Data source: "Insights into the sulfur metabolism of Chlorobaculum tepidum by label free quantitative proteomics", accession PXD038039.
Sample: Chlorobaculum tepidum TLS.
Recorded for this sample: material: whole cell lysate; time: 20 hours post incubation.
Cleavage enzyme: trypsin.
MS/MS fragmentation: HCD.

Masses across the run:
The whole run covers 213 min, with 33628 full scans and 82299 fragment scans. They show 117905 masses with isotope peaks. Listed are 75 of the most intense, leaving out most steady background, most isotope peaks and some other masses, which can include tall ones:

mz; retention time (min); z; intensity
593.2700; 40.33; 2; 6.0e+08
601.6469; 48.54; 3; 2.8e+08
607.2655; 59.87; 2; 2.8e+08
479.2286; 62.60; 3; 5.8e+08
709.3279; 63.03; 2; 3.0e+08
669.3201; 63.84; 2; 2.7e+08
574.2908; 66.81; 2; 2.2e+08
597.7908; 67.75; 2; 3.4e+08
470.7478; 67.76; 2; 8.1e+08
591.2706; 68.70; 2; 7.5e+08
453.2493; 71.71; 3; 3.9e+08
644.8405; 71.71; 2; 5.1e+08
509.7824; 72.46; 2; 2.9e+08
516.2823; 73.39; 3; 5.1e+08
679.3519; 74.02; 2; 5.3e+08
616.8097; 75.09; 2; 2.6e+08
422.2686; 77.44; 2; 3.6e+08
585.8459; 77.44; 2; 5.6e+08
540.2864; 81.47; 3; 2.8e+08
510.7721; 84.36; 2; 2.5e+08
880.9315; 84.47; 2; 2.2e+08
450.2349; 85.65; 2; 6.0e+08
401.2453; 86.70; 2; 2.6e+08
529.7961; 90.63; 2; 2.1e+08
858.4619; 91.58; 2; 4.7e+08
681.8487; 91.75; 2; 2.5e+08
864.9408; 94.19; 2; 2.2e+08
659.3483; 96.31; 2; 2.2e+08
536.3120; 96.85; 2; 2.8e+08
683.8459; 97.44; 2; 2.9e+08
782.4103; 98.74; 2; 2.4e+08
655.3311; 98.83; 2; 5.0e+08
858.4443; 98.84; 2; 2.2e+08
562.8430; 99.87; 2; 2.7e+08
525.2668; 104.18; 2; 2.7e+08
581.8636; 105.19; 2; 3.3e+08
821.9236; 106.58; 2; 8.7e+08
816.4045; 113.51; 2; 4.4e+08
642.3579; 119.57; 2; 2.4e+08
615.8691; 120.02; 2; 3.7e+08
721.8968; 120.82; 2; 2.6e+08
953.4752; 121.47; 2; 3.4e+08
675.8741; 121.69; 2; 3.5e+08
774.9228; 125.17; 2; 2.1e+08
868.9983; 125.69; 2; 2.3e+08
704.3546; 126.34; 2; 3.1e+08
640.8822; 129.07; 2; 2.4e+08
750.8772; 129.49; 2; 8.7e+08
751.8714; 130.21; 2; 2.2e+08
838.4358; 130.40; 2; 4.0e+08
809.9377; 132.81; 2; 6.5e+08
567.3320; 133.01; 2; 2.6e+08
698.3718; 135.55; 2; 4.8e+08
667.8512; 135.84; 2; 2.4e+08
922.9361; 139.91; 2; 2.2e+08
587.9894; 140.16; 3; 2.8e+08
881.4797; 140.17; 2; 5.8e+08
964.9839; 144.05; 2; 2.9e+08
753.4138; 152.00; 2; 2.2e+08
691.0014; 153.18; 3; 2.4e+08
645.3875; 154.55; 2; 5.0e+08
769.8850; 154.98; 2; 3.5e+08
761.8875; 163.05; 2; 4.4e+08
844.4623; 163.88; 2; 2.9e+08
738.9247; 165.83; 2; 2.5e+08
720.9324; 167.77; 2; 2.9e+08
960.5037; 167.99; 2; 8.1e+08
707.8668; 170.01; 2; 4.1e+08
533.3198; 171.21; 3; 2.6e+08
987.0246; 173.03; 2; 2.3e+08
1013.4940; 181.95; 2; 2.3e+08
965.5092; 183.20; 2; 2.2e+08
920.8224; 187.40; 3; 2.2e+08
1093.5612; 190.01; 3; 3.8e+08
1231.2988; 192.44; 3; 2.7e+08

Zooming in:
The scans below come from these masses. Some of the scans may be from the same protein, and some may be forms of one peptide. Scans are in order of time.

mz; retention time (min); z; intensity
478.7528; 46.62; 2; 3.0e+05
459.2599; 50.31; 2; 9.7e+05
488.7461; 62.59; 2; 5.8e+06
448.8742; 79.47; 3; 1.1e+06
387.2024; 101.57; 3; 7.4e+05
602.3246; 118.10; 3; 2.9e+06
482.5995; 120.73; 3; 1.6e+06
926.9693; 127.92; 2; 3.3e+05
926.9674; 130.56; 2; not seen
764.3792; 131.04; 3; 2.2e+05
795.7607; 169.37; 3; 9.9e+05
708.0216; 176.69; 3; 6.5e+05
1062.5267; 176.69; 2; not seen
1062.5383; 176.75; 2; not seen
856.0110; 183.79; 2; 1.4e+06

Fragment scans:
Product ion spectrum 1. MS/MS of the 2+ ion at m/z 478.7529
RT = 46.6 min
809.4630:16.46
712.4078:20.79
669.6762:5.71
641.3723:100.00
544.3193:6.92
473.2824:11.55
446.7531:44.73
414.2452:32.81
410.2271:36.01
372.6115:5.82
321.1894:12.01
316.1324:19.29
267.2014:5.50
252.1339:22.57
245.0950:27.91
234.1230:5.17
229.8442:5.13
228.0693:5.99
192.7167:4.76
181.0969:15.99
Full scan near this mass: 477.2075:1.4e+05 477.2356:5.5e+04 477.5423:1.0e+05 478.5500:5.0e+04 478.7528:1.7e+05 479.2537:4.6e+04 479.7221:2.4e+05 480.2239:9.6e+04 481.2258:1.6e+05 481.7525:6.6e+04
Likeliest peptide: M(ox)PAPALGQR, probability 0.99
From: Cyclopropane-fatty-acyl-phospholipid synthase (cfa1, Q4W549)
Assigned peaks: 473.2824 is y4, 544.3193 is y5, 641.3723 is y6, 321.1894 is y6^2, 712.4078 is y7, 809.4630 is y8, 245.0950 is b2, 316.1324 is b3, 181.0969 is b2-64, 252.1339 is b3-64, 446.7531 is precursor-64^2

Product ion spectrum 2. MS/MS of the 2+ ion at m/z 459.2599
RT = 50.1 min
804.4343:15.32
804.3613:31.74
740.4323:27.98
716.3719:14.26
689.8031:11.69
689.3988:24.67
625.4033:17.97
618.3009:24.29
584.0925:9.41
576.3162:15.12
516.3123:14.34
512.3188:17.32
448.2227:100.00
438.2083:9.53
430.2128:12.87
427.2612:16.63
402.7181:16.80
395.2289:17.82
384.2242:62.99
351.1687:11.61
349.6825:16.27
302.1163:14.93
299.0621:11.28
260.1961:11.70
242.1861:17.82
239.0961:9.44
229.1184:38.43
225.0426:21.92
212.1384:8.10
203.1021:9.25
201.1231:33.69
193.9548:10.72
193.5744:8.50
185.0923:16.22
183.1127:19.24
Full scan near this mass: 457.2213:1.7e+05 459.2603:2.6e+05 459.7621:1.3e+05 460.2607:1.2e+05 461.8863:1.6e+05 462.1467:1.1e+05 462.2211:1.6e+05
Likeliest peptide: LDLKPGM(ox)K, probability 0.99
From: Cyclopropane-fatty-acyl-phospholipid synthase (cfa1, Q4W549)
Assigned peaks: 351.1687 is y3, 448.2227 is y4, 576.3162 is y5, 689.3988 is y6, 804.4343 is y7, 402.7181 is y7^2, 229.1184 is b2, 384.2242 is y4-64, 430.2128 is y4-18, 512.3188 is y5-64, 625.4033 is y6-64, 740.4323 is y7-64, 201.1231 is a2, 427.2612 is precursor-64^2, 302.1163 is PGM(ox) internal

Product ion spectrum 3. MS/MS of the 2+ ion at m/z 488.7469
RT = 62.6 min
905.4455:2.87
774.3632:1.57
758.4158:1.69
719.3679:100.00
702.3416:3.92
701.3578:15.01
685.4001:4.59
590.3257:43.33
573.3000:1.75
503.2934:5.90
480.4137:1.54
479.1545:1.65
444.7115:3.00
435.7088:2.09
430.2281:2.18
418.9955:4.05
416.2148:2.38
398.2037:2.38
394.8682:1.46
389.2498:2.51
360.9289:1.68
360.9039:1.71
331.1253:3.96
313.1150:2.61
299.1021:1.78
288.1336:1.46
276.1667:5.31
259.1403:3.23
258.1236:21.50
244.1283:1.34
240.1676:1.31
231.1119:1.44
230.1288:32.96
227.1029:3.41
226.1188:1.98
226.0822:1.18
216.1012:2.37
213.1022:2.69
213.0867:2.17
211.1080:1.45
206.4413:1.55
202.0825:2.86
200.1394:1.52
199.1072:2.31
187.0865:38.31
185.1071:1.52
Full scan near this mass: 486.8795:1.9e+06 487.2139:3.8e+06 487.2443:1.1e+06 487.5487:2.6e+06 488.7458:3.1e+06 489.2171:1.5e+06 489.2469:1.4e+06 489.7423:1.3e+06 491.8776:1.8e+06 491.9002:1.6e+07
Likeliest peptide: AWESNITR, probability 0.99
From: Cyclopropane-fatty-acyl-phospholipid synthase (cfa1, Q4W549)
Assigned peaks: 276.1667 is y2, 389.2498 is y3, 503.2934 is y4, 590.3257 is y5, 719.3679 is y6, 905.4455 is y7, 258.1236 is b2, 259.1403 is y2-17, 573.3000 is y5-17, 701.3578 is y6-18, 702.3416 is y6-17, 444.7115 is y7-17^2, 230.1288 is a2, 202.0825 is SN internal, 313.1150 is ESN-18 internal, 331.1253 is ESN internal, 416.2148 is SNIT internal

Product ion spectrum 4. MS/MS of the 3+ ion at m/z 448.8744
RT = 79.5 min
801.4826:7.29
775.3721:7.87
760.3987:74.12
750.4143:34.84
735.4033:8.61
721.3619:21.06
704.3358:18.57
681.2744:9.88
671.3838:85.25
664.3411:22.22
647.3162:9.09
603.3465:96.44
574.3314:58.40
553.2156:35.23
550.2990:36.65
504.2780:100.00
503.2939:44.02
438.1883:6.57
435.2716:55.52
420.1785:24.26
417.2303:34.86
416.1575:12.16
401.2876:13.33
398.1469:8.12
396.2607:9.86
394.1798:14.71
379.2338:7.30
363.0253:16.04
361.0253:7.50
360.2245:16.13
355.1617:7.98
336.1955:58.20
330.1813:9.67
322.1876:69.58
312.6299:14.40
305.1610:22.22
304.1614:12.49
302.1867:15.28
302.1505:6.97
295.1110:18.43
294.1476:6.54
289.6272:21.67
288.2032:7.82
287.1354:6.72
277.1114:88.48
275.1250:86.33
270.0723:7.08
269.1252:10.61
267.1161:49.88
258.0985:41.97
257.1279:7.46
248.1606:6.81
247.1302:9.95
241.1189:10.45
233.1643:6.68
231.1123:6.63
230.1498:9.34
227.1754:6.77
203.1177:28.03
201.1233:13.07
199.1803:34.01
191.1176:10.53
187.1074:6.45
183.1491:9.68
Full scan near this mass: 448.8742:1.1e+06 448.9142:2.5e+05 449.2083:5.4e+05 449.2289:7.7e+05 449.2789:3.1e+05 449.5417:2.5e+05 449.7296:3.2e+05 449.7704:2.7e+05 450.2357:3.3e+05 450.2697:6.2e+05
Likeliest peptide: HHYDAGNDLFR, probability 0.99
From: Cyclopropane-fatty-acyl-phospholipid synthase (cfa1, Q4W549)
Assigned peaks: 322.1876 is y2, 435.2716 is y3, 550.2990 is y4, 664.3411 is y5, 721.3619 is y6, 275.1250 is b2, 438.1883 is b3, 553.2156 is b4, 277.1114 is b4^2, 312.6299 is b5^2, 681.2744 is b6, 305.1610 is y2-17, 647.3162 is y5-17, 704.3358 is y6-17, 775.3721 is y7-17, 420.1785 is b3-18, 247.1302 is a2, 416.1575 is HYD internal

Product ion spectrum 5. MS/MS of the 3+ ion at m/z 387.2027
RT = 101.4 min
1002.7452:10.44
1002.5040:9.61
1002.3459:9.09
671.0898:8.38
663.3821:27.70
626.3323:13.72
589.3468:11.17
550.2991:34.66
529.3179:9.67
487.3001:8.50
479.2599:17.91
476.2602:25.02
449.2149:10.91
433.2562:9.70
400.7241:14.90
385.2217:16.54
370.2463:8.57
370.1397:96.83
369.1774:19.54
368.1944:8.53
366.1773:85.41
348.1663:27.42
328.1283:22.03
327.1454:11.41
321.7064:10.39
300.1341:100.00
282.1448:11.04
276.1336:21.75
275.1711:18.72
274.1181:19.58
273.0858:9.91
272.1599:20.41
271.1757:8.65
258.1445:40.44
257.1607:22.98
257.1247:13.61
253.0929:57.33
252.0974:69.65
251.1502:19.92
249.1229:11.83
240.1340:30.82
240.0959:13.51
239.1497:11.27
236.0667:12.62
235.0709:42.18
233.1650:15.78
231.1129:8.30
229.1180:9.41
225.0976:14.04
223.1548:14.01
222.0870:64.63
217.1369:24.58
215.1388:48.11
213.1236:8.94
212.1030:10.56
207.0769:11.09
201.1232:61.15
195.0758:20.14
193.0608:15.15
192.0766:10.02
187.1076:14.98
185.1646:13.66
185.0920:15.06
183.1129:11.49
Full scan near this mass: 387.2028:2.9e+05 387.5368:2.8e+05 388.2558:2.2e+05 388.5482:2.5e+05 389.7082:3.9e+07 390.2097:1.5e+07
Likeliest peptide: MLDHLFQQK, probability 0.90
From: Cyclopropane-fatty-acyl-phospholipid synthase (cfa1, Q4W549)
Assigned peaks: 275.1711 is y2, 550.2991 is y4, 663.3821 is y5, 400.7241 is y6^2, 257.1607 is y2-18, 258.1445 is y2-17, 385.2217 is y3-18, 217.1369 is a2

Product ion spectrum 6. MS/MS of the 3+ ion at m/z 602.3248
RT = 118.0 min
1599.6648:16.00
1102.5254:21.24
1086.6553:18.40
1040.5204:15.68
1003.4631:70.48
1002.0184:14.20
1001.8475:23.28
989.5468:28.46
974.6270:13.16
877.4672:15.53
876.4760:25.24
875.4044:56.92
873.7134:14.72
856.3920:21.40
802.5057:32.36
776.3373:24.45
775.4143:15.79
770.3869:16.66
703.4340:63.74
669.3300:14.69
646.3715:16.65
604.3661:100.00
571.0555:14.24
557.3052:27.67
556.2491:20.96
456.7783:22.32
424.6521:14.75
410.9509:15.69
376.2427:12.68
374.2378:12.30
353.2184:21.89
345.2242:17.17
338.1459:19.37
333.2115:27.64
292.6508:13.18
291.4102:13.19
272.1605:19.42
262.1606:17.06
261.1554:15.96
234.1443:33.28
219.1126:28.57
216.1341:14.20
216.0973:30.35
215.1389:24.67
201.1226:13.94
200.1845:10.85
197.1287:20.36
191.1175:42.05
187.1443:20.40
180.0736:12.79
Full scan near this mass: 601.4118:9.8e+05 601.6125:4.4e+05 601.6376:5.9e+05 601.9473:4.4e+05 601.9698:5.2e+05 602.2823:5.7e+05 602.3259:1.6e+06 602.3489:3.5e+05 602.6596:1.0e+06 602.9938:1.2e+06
Likeliest peptide: FAAEHYGVQVVGITVSK, probability 0.99
From: Cyclopropane-fatty-acyl-phospholipid synthase (cfa1, Q4W549)
Assigned peaks: 234.1443 is y2, 333.2115 is y3, 604.3661 is y6, 703.4340 is y7, 802.5057 is y8, 1086.6553 is y11, 219.1126 is b2, 556.2491 is b5, 776.3373 is b7, 875.4044 is b8, 1003.4631 is b9, 1102.5254 is b10, 216.1341 is y2-18, 456.7783 is y9-18^2, 191.1175 is a2, 187.1443 is IT-28 internal, 197.1287 is IT-18 internal, 201.1226 is TV internal, 215.1389 is IT internal, 272.1605 is GIT internal, 338.1459 is AEH internal

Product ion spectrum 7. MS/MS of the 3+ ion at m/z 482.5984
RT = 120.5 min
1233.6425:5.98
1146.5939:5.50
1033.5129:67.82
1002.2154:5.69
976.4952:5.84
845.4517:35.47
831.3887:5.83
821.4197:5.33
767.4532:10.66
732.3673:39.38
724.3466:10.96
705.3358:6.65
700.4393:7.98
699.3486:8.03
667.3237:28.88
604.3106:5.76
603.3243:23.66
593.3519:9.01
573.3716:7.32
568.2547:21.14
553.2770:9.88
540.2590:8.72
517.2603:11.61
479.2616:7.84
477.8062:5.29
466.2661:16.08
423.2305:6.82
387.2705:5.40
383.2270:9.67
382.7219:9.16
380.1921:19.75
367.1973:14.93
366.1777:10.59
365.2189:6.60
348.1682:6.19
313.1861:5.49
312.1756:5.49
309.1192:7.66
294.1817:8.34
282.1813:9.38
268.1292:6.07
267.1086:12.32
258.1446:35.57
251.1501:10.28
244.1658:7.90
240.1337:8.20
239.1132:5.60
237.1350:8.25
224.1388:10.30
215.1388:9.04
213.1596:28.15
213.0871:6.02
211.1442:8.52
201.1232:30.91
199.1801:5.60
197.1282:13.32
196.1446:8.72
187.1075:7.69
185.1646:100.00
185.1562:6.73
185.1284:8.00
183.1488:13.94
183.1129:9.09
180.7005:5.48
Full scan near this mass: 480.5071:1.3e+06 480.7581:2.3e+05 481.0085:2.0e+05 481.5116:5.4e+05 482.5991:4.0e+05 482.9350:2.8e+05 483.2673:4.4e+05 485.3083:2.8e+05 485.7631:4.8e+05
Likeliest peptide: IVSIGMIEHVGYK, probability 0.99
From: Cyclopropane-fatty-acyl-phospholipid synthase (cfa1, Q4W549)
Assigned peaks: 367.1973 is y3, 466.2661 is y4, 603.3243 is y5, 732.3673 is y6, 845.4517 is y7, 423.2305 is y7^2, 976.4952 is y8, 1033.5129 is y9, 517.2603 is y9^2, 1146.5939 is y10, 213.1596 is b2, 282.1813 is b3-18, 185.1646 is a2, 183.1129 is SI-18 internal, 187.1075 is VS internal, 201.1232 is SI internal, 237.1350 is HV internal, 239.1132 is EH-28 internal, 240.1337 is SIG-18 internal, 258.1446 is SIG internal, 267.1086 is EH internal, 348.1682 is EHV-18 internal, 366.1777 is EHV internal, 380.1921 is IEH internal, 479.2616 is IEHV internal

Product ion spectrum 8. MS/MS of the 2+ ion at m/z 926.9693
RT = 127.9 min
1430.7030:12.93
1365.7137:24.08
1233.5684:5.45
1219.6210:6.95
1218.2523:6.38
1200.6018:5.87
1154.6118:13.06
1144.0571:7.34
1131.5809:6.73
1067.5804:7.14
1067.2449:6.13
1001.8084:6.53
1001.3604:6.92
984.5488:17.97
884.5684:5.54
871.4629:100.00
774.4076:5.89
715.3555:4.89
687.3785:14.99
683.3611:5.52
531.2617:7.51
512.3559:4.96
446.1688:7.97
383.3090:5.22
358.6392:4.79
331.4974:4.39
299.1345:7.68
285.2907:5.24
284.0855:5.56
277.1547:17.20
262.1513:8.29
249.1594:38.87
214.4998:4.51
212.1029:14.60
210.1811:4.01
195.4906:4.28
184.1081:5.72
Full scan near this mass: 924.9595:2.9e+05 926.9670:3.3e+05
Likeliest peptide: YIFPNSM(ox)LPSPSQISR, probability 0.99
From: Cyclopropane-fatty-acyl-phospholipid synthase (cfa1, Q4W549)
Assigned peaks: 262.1513 is y2, 687.3785 is y6, 774.4076 is y7, 871.4629 is y8, 984.5488 is y9, 1131.5809 is y10, 715.3555 is y13^2, 277.1547 is b2, 1067.5804 is y10-64, 1154.6118 is y11-64, 1200.6018 is y11-18, 1365.7137 is y13-64, 683.3611 is y13-64^2, 249.1594 is a2, 184.1081 is PN-28 internal, 212.1029 is PN internal, 299.1345 is PNS internal, 446.1688 is PNSM(ox) internal

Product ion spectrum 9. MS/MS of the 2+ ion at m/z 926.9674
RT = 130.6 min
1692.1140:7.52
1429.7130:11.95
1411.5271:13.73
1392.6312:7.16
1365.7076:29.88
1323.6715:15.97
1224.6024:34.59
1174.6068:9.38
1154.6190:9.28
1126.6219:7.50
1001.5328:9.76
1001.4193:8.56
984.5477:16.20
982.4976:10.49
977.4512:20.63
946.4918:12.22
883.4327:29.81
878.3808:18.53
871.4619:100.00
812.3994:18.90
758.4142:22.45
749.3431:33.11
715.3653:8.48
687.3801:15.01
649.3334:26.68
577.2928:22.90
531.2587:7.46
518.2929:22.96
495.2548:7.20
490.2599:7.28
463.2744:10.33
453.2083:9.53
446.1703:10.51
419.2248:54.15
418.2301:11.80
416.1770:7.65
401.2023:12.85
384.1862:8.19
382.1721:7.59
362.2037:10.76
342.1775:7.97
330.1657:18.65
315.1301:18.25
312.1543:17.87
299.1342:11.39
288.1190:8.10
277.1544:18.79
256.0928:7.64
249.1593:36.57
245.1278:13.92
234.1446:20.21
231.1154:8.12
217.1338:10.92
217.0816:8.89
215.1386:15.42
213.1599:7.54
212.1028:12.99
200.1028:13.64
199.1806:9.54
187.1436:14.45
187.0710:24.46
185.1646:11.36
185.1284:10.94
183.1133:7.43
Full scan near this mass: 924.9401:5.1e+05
Same precursor as scan 8, but 3 min later. Recurring here: that scan's b2, y6, y8, y9 and y13^2.
Likeliest peptide: YIFPNSM(ox)LPSPSQISR, probability 0.90
From: Cyclopropane-fatty-acyl-phospholipid synthase (cfa1, Q4W549)
Assigned peaks: 687.3801 is y6, 871.4619 is y8, 984.5477 is y9, 1429.7130 is y13, 715.3653 is y13^2, 277.1544 is b2, 245.1278 is y2-17, 1154.6190 is y11-64, 1365.7076 is y13-64, 249.1593 is a2, 299.1342 is PNS internal, 446.1703 is PNSM(ox) internal
Another precursor seems to contribute: LTDAQVGNAVAYMVGQSK [z=2] - 215.1386 is b2, 234.1446 is y2, 330.1657 is b3, 362.2037 is y3, 401.2023 is b4, 419.2248 is y4, 518.2929 is y5, 649.3334 is y6, 812.3994 is y7, 883.4327 is y8, 982.4976 is y9, 1224.6024 is y12, 1323.6715 is y13

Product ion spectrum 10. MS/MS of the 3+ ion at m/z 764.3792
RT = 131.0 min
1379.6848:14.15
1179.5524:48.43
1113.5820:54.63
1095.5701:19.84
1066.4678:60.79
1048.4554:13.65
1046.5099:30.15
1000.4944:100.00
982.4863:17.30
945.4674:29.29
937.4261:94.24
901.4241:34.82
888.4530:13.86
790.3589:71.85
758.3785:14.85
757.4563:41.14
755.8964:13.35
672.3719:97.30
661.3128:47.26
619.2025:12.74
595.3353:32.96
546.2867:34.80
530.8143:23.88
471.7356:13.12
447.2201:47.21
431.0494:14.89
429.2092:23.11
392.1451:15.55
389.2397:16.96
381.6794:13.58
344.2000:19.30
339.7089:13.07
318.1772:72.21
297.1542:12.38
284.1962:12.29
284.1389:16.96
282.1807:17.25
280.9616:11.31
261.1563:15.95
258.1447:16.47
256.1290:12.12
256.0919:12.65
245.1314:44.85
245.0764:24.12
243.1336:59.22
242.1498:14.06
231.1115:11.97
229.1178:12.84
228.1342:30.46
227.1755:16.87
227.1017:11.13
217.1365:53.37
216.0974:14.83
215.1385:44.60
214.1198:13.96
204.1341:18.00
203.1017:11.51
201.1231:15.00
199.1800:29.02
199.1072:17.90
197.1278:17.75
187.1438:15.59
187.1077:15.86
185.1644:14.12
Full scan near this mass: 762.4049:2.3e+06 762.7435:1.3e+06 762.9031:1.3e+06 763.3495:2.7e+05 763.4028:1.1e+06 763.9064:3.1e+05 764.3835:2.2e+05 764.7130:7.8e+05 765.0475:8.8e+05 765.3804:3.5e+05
Likeliest peptide: MLVQSIGSNESVTGTDPWIEK, probability 0.90
From: Cyclopropane-fatty-acyl-phospholipid synthase (cfa1, Q4W549)
Assigned peaks: 389.2397 is y3, 888.4530 is y7, 945.4674 is y8, 1046.5099 is y9, 245.1314 is b2, 344.2000 is b3, 672.3719 is b6, 258.1447 is y2-18, 217.1365 is a2, 758.3785 is precursor-18^3
Another precursor seems to contribute: IEEDKATGGVILEFEDVEGGGK [z=3] - 204.1341 is y2, 243.1336 is b2, 261.1563 is y3, 318.1772 is y4, 447.2201 is y5, 546.2867 is y6, 661.3128 is y7, 790.3589 is y8, 901.4241 is b9, 937.4261 is y9, 1000.4944 is b10, 1066.4678 is y10, 1113.5820 is b11, 1179.5524 is y11

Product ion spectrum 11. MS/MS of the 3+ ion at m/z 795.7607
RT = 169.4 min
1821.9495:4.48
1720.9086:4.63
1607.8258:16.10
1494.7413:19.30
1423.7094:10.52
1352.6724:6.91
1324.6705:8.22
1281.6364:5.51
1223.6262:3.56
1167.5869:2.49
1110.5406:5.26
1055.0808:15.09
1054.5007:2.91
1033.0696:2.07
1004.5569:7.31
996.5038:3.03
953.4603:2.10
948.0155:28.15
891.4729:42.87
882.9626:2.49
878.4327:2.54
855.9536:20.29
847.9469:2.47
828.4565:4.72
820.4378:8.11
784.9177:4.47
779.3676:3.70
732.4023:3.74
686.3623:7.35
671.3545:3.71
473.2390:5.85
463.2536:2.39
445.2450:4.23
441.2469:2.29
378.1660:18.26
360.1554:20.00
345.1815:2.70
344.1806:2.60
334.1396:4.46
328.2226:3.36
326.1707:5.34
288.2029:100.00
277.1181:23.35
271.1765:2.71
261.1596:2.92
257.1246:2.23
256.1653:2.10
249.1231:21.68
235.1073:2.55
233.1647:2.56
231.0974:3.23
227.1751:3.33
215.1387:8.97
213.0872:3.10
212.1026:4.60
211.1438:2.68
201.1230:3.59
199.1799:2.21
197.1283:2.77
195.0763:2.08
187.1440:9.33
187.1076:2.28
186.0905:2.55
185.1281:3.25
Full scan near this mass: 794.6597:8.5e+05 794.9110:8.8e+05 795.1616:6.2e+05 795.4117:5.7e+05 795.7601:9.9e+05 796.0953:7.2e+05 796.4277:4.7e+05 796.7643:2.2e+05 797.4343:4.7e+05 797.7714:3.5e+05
Likeliest peptide: FETLLAAANITINGNRPWDIR, probability 0.99
From: Cyclopropane-fatty-acyl-phospholipid synthase (cfa1, Q4W549)
Assigned peaks: 288.2029 is y2, 686.3623 is y5, 671.3545 is y11^2, 784.9177 is y13^2, 820.4378 is y14^2, 855.9536 is y15^2, 891.4729 is y16^2, 948.0155 is y17^2, 1004.5569 is y18^2, 1055.0808 is y19^2, 277.1181 is b2, 378.1660 is b3, 271.1765 is y2-17, 996.5038 is y8-17, 1110.5406 is y9-17, 1223.6262 is y10-17, 1324.6705 is y11-17, 882.9626 is y16-17^2, 360.1554 is b3-18, 473.2390 is b4-18, 249.1231 is a2, 185.1281 is LA internal, 187.1440 is TL-28 internal, 197.1283 is TL-18 internal, 199.1799 is LL-28 internal, 213.0872 is ET-18 internal, 215.1387 is TL internal, 227.1751 is LL internal, 231.0974 is ET internal, 256.1653 is LAA internal, 257.1246 is AAN internal, 326.1707 is ETL-18 internal, 328.2226 is TLL internal, 344.1806 is ETL internal

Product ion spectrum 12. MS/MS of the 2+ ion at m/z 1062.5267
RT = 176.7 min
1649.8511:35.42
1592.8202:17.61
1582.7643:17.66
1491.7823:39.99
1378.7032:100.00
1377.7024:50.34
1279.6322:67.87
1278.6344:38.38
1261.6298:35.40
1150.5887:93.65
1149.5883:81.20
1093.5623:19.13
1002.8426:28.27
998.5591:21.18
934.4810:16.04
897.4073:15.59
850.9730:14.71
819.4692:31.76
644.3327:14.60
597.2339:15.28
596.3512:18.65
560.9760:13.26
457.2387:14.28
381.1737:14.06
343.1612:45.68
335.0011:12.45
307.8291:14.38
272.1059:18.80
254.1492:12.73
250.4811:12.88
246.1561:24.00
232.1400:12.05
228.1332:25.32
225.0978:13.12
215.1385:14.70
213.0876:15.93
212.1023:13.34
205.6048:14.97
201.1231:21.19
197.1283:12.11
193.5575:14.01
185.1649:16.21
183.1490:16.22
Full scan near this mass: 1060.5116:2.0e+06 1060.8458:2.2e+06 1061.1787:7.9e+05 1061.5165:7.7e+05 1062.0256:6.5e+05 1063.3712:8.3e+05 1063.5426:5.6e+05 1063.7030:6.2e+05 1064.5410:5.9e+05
Likeliest peptide: LNDMGTIVEGSADELFAIAR picked at isotope +2, probability 0.90
From: Thiamine-binding protein domain-containing protein (CT2153, Q8KAK7)
Assigned peaks: 246.1561 is y2, 819.4692 is y7, 1149.5883 is y11, 1278.6344 is y12, 1377.7024 is y13, 228.1332 is b2, 343.1612 is b3, 1150.5887 is y11 isotope, 1279.6322 is y12 isotope, 1378.7032 is y13 isotope

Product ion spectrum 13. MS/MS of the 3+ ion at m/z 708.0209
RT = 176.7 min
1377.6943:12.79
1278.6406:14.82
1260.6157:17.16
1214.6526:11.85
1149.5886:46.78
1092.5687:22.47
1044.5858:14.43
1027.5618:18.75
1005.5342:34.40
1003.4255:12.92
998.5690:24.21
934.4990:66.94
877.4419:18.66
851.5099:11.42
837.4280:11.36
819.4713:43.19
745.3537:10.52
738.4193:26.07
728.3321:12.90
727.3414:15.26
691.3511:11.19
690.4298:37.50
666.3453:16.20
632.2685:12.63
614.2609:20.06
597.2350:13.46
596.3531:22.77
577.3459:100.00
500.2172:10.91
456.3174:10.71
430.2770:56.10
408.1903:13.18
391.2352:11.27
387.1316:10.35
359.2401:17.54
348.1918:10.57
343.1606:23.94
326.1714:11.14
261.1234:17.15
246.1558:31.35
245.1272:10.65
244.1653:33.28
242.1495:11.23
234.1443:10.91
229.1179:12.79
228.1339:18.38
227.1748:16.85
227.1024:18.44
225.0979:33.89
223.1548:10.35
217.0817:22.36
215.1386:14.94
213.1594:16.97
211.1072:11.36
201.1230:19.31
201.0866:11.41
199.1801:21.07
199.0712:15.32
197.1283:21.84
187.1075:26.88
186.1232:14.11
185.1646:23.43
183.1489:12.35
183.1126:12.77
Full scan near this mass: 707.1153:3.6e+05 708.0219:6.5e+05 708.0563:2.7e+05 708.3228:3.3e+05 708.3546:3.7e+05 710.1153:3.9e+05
Likeliest peptide: LNDMGTIVEGSADELFAIAR, probability 0.99
From: Thiamine-binding protein domain-containing protein (CT2153, Q8KAK7)
Assigned peaks: 246.1558 is y2, 359.2401 is y3, 430.2770 is y4, 577.3459 is y5, 690.4298 is y6, 819.4713 is y7, 934.4990 is y8, 1005.5342 is y9, 1092.5687 is y10, 1149.5886 is y11, 1278.6406 is y12, 1377.6943 is y13, 228.1339 is b2, 343.1606 is b3, 632.2685 is b6, 745.3537 is b7, 1260.6157 is y12-18, 211.1072 is b2-17, 614.2609 is b6-18, 727.3414 is b7-18, 728.3321 is b7-17, 185.1646 is IV-28 internal, 197.1283 is TI-18 internal, 201.1230 is VE-28 internal, 213.1594 is IV internal, 215.1386 is TI internal, 229.1179 is VE internal

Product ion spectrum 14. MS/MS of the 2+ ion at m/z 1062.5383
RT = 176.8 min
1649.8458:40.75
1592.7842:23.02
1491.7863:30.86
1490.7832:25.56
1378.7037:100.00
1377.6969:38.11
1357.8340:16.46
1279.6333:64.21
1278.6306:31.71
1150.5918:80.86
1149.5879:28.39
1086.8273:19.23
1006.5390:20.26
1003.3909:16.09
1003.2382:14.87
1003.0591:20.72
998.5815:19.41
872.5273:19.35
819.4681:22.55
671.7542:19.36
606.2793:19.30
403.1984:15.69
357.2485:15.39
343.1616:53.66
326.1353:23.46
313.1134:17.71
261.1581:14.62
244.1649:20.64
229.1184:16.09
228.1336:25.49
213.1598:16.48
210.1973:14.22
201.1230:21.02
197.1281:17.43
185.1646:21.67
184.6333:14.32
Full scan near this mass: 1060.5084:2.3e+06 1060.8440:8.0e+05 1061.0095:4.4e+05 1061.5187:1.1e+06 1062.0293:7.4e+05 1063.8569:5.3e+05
Likeliest peptide: LNDMGTIVEGSADELFAIAR picked at isotope +2, probability 0.90
From: Thiamine-binding protein domain-containing protein (CT2153, Q8KAK7)
Assigned peaks: 819.4681 is y7, 1149.5879 is y11, 1278.6306 is y12, 1377.6969 is y13, 1490.7832 is y14, 228.1336 is b2, 343.1616 is b3, 326.1353 is b3-17, 403.1984 is MGTI internal, 1150.5918 is y11 isotope, 1279.6333 is y12 isotope, 1378.7037 is y13 isotope, 1491.7863 is y14 isotope

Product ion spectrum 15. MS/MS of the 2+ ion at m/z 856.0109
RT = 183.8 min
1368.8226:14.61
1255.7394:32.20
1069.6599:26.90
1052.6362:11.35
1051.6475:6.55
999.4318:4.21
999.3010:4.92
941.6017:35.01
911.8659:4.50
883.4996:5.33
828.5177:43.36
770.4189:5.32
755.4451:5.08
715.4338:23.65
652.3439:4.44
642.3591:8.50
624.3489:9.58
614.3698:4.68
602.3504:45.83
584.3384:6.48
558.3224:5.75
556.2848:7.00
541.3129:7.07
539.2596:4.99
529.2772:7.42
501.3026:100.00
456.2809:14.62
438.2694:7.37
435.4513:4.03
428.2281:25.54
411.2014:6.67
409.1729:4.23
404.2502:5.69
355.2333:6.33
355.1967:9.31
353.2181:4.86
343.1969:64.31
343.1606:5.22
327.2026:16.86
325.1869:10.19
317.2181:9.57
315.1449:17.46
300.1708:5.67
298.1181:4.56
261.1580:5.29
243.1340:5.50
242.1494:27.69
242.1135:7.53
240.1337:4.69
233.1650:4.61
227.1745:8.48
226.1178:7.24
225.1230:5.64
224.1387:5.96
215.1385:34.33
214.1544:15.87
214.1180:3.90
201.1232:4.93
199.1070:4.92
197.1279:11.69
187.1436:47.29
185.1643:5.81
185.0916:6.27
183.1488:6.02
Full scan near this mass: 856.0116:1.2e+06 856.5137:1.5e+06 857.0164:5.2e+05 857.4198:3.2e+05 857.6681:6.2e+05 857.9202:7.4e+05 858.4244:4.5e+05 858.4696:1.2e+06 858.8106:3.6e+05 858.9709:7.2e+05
Likeliest peptide: TIQLWQILLTPSGIK, probability 0.99
From: Cyclopropane-fatty-acyl-phospholipid synthase (cfa1, Q4W549)
Assigned peaks: 317.2181 is y3, 404.2502 is y4, 501.3026 is y5, 602.3504 is y6, 715.4338 is y7, 828.5177 is y8, 941.6017 is y9, 1069.6599 is y10, 1255.7394 is y11, 1368.8226 is y12, 215.1385 is b2, 343.1969 is b3, 456.2809 is b4, 642.3591 is b5, 770.4189 is b6, 883.4996 is b7, 584.3384 is y6-18, 1051.6475 is y10-18, 1052.6362 is y10-17, 197.1279 is b2-18, 325.1869 is b3-18, 438.2694 is b4-18, 624.3489 is b5-18, 187.1436 is a2, 614.3698 is a5, 185.0916 is PS internal, 199.1070 is TP internal, 214.1544 is IQ-28 internal, 227.1745 is IL internal, 242.1135 is PSG internal, 242.1494 is IQ internal, 300.1708 is LW internal, 315.1449 is WQ internal, 343.1606 is TPSG internal, 355.1967 is PSGI internal, 355.2333 is IQL internal, 428.2281 is QLW internal, 541.3129 is IQLW internal, 556.2848 is QLWQ internal

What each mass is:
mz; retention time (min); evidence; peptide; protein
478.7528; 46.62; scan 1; M(ox)PAPALGQR; cfa1
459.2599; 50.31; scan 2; LDLKPGM(ox)K; cfa1
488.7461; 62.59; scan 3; AWESNITR; cfa1
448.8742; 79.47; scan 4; HHYDAGNDLFR; cfa1
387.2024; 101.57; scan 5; MLDHLFQQK; cfa1
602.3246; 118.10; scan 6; FAAEHYGVQVVGITVSK; cfa1
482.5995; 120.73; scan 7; IVSIGMIEHVGYK; cfa1
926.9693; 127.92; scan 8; YIFPNSM(ox)LPSPSQISR; cfa1
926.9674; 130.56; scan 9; YIFPNSM(ox)LPSPSQISR; cfa1
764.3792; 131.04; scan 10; MLVQSIGSNESVTGTDPWIEK; cfa1
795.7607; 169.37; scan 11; FETLLAAANITINGNRPWDIR; cfa1
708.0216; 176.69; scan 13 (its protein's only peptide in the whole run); LNDMGTIVEGSADELFAIAR; Thiamine-binding protein domain-containing protein (Q8KAK7) (rests on one peptide)
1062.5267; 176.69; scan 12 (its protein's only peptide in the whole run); LNDMGTIVEGSADELFAIAR picked at isotope +2; Thiamine-binding protein domain-containing protein (Q8KAK7) (rests on one peptide)
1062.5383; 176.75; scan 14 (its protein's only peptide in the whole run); LNDMGTIVEGSADELFAIAR picked at isotope +2; Thiamine-binding protein domain-containing protein (Q8KAK7) (rests on one peptide)
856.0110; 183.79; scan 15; TIQLWQILLTPSGIK; cfa1

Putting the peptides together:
- Scans 1, 2, 3, 4, 5, 6, 7, 8, 9, 10, 11 and 15: 11 peptides of Cyclopropane-fatty-acyl-phospholipid synthase (cfa1, Q4W549). These scans cover residues 1-30, 107-117, 152-159, 173-189, 221-233, 252-288, 312-319, 351-365 and 392-400 of its 412 residues.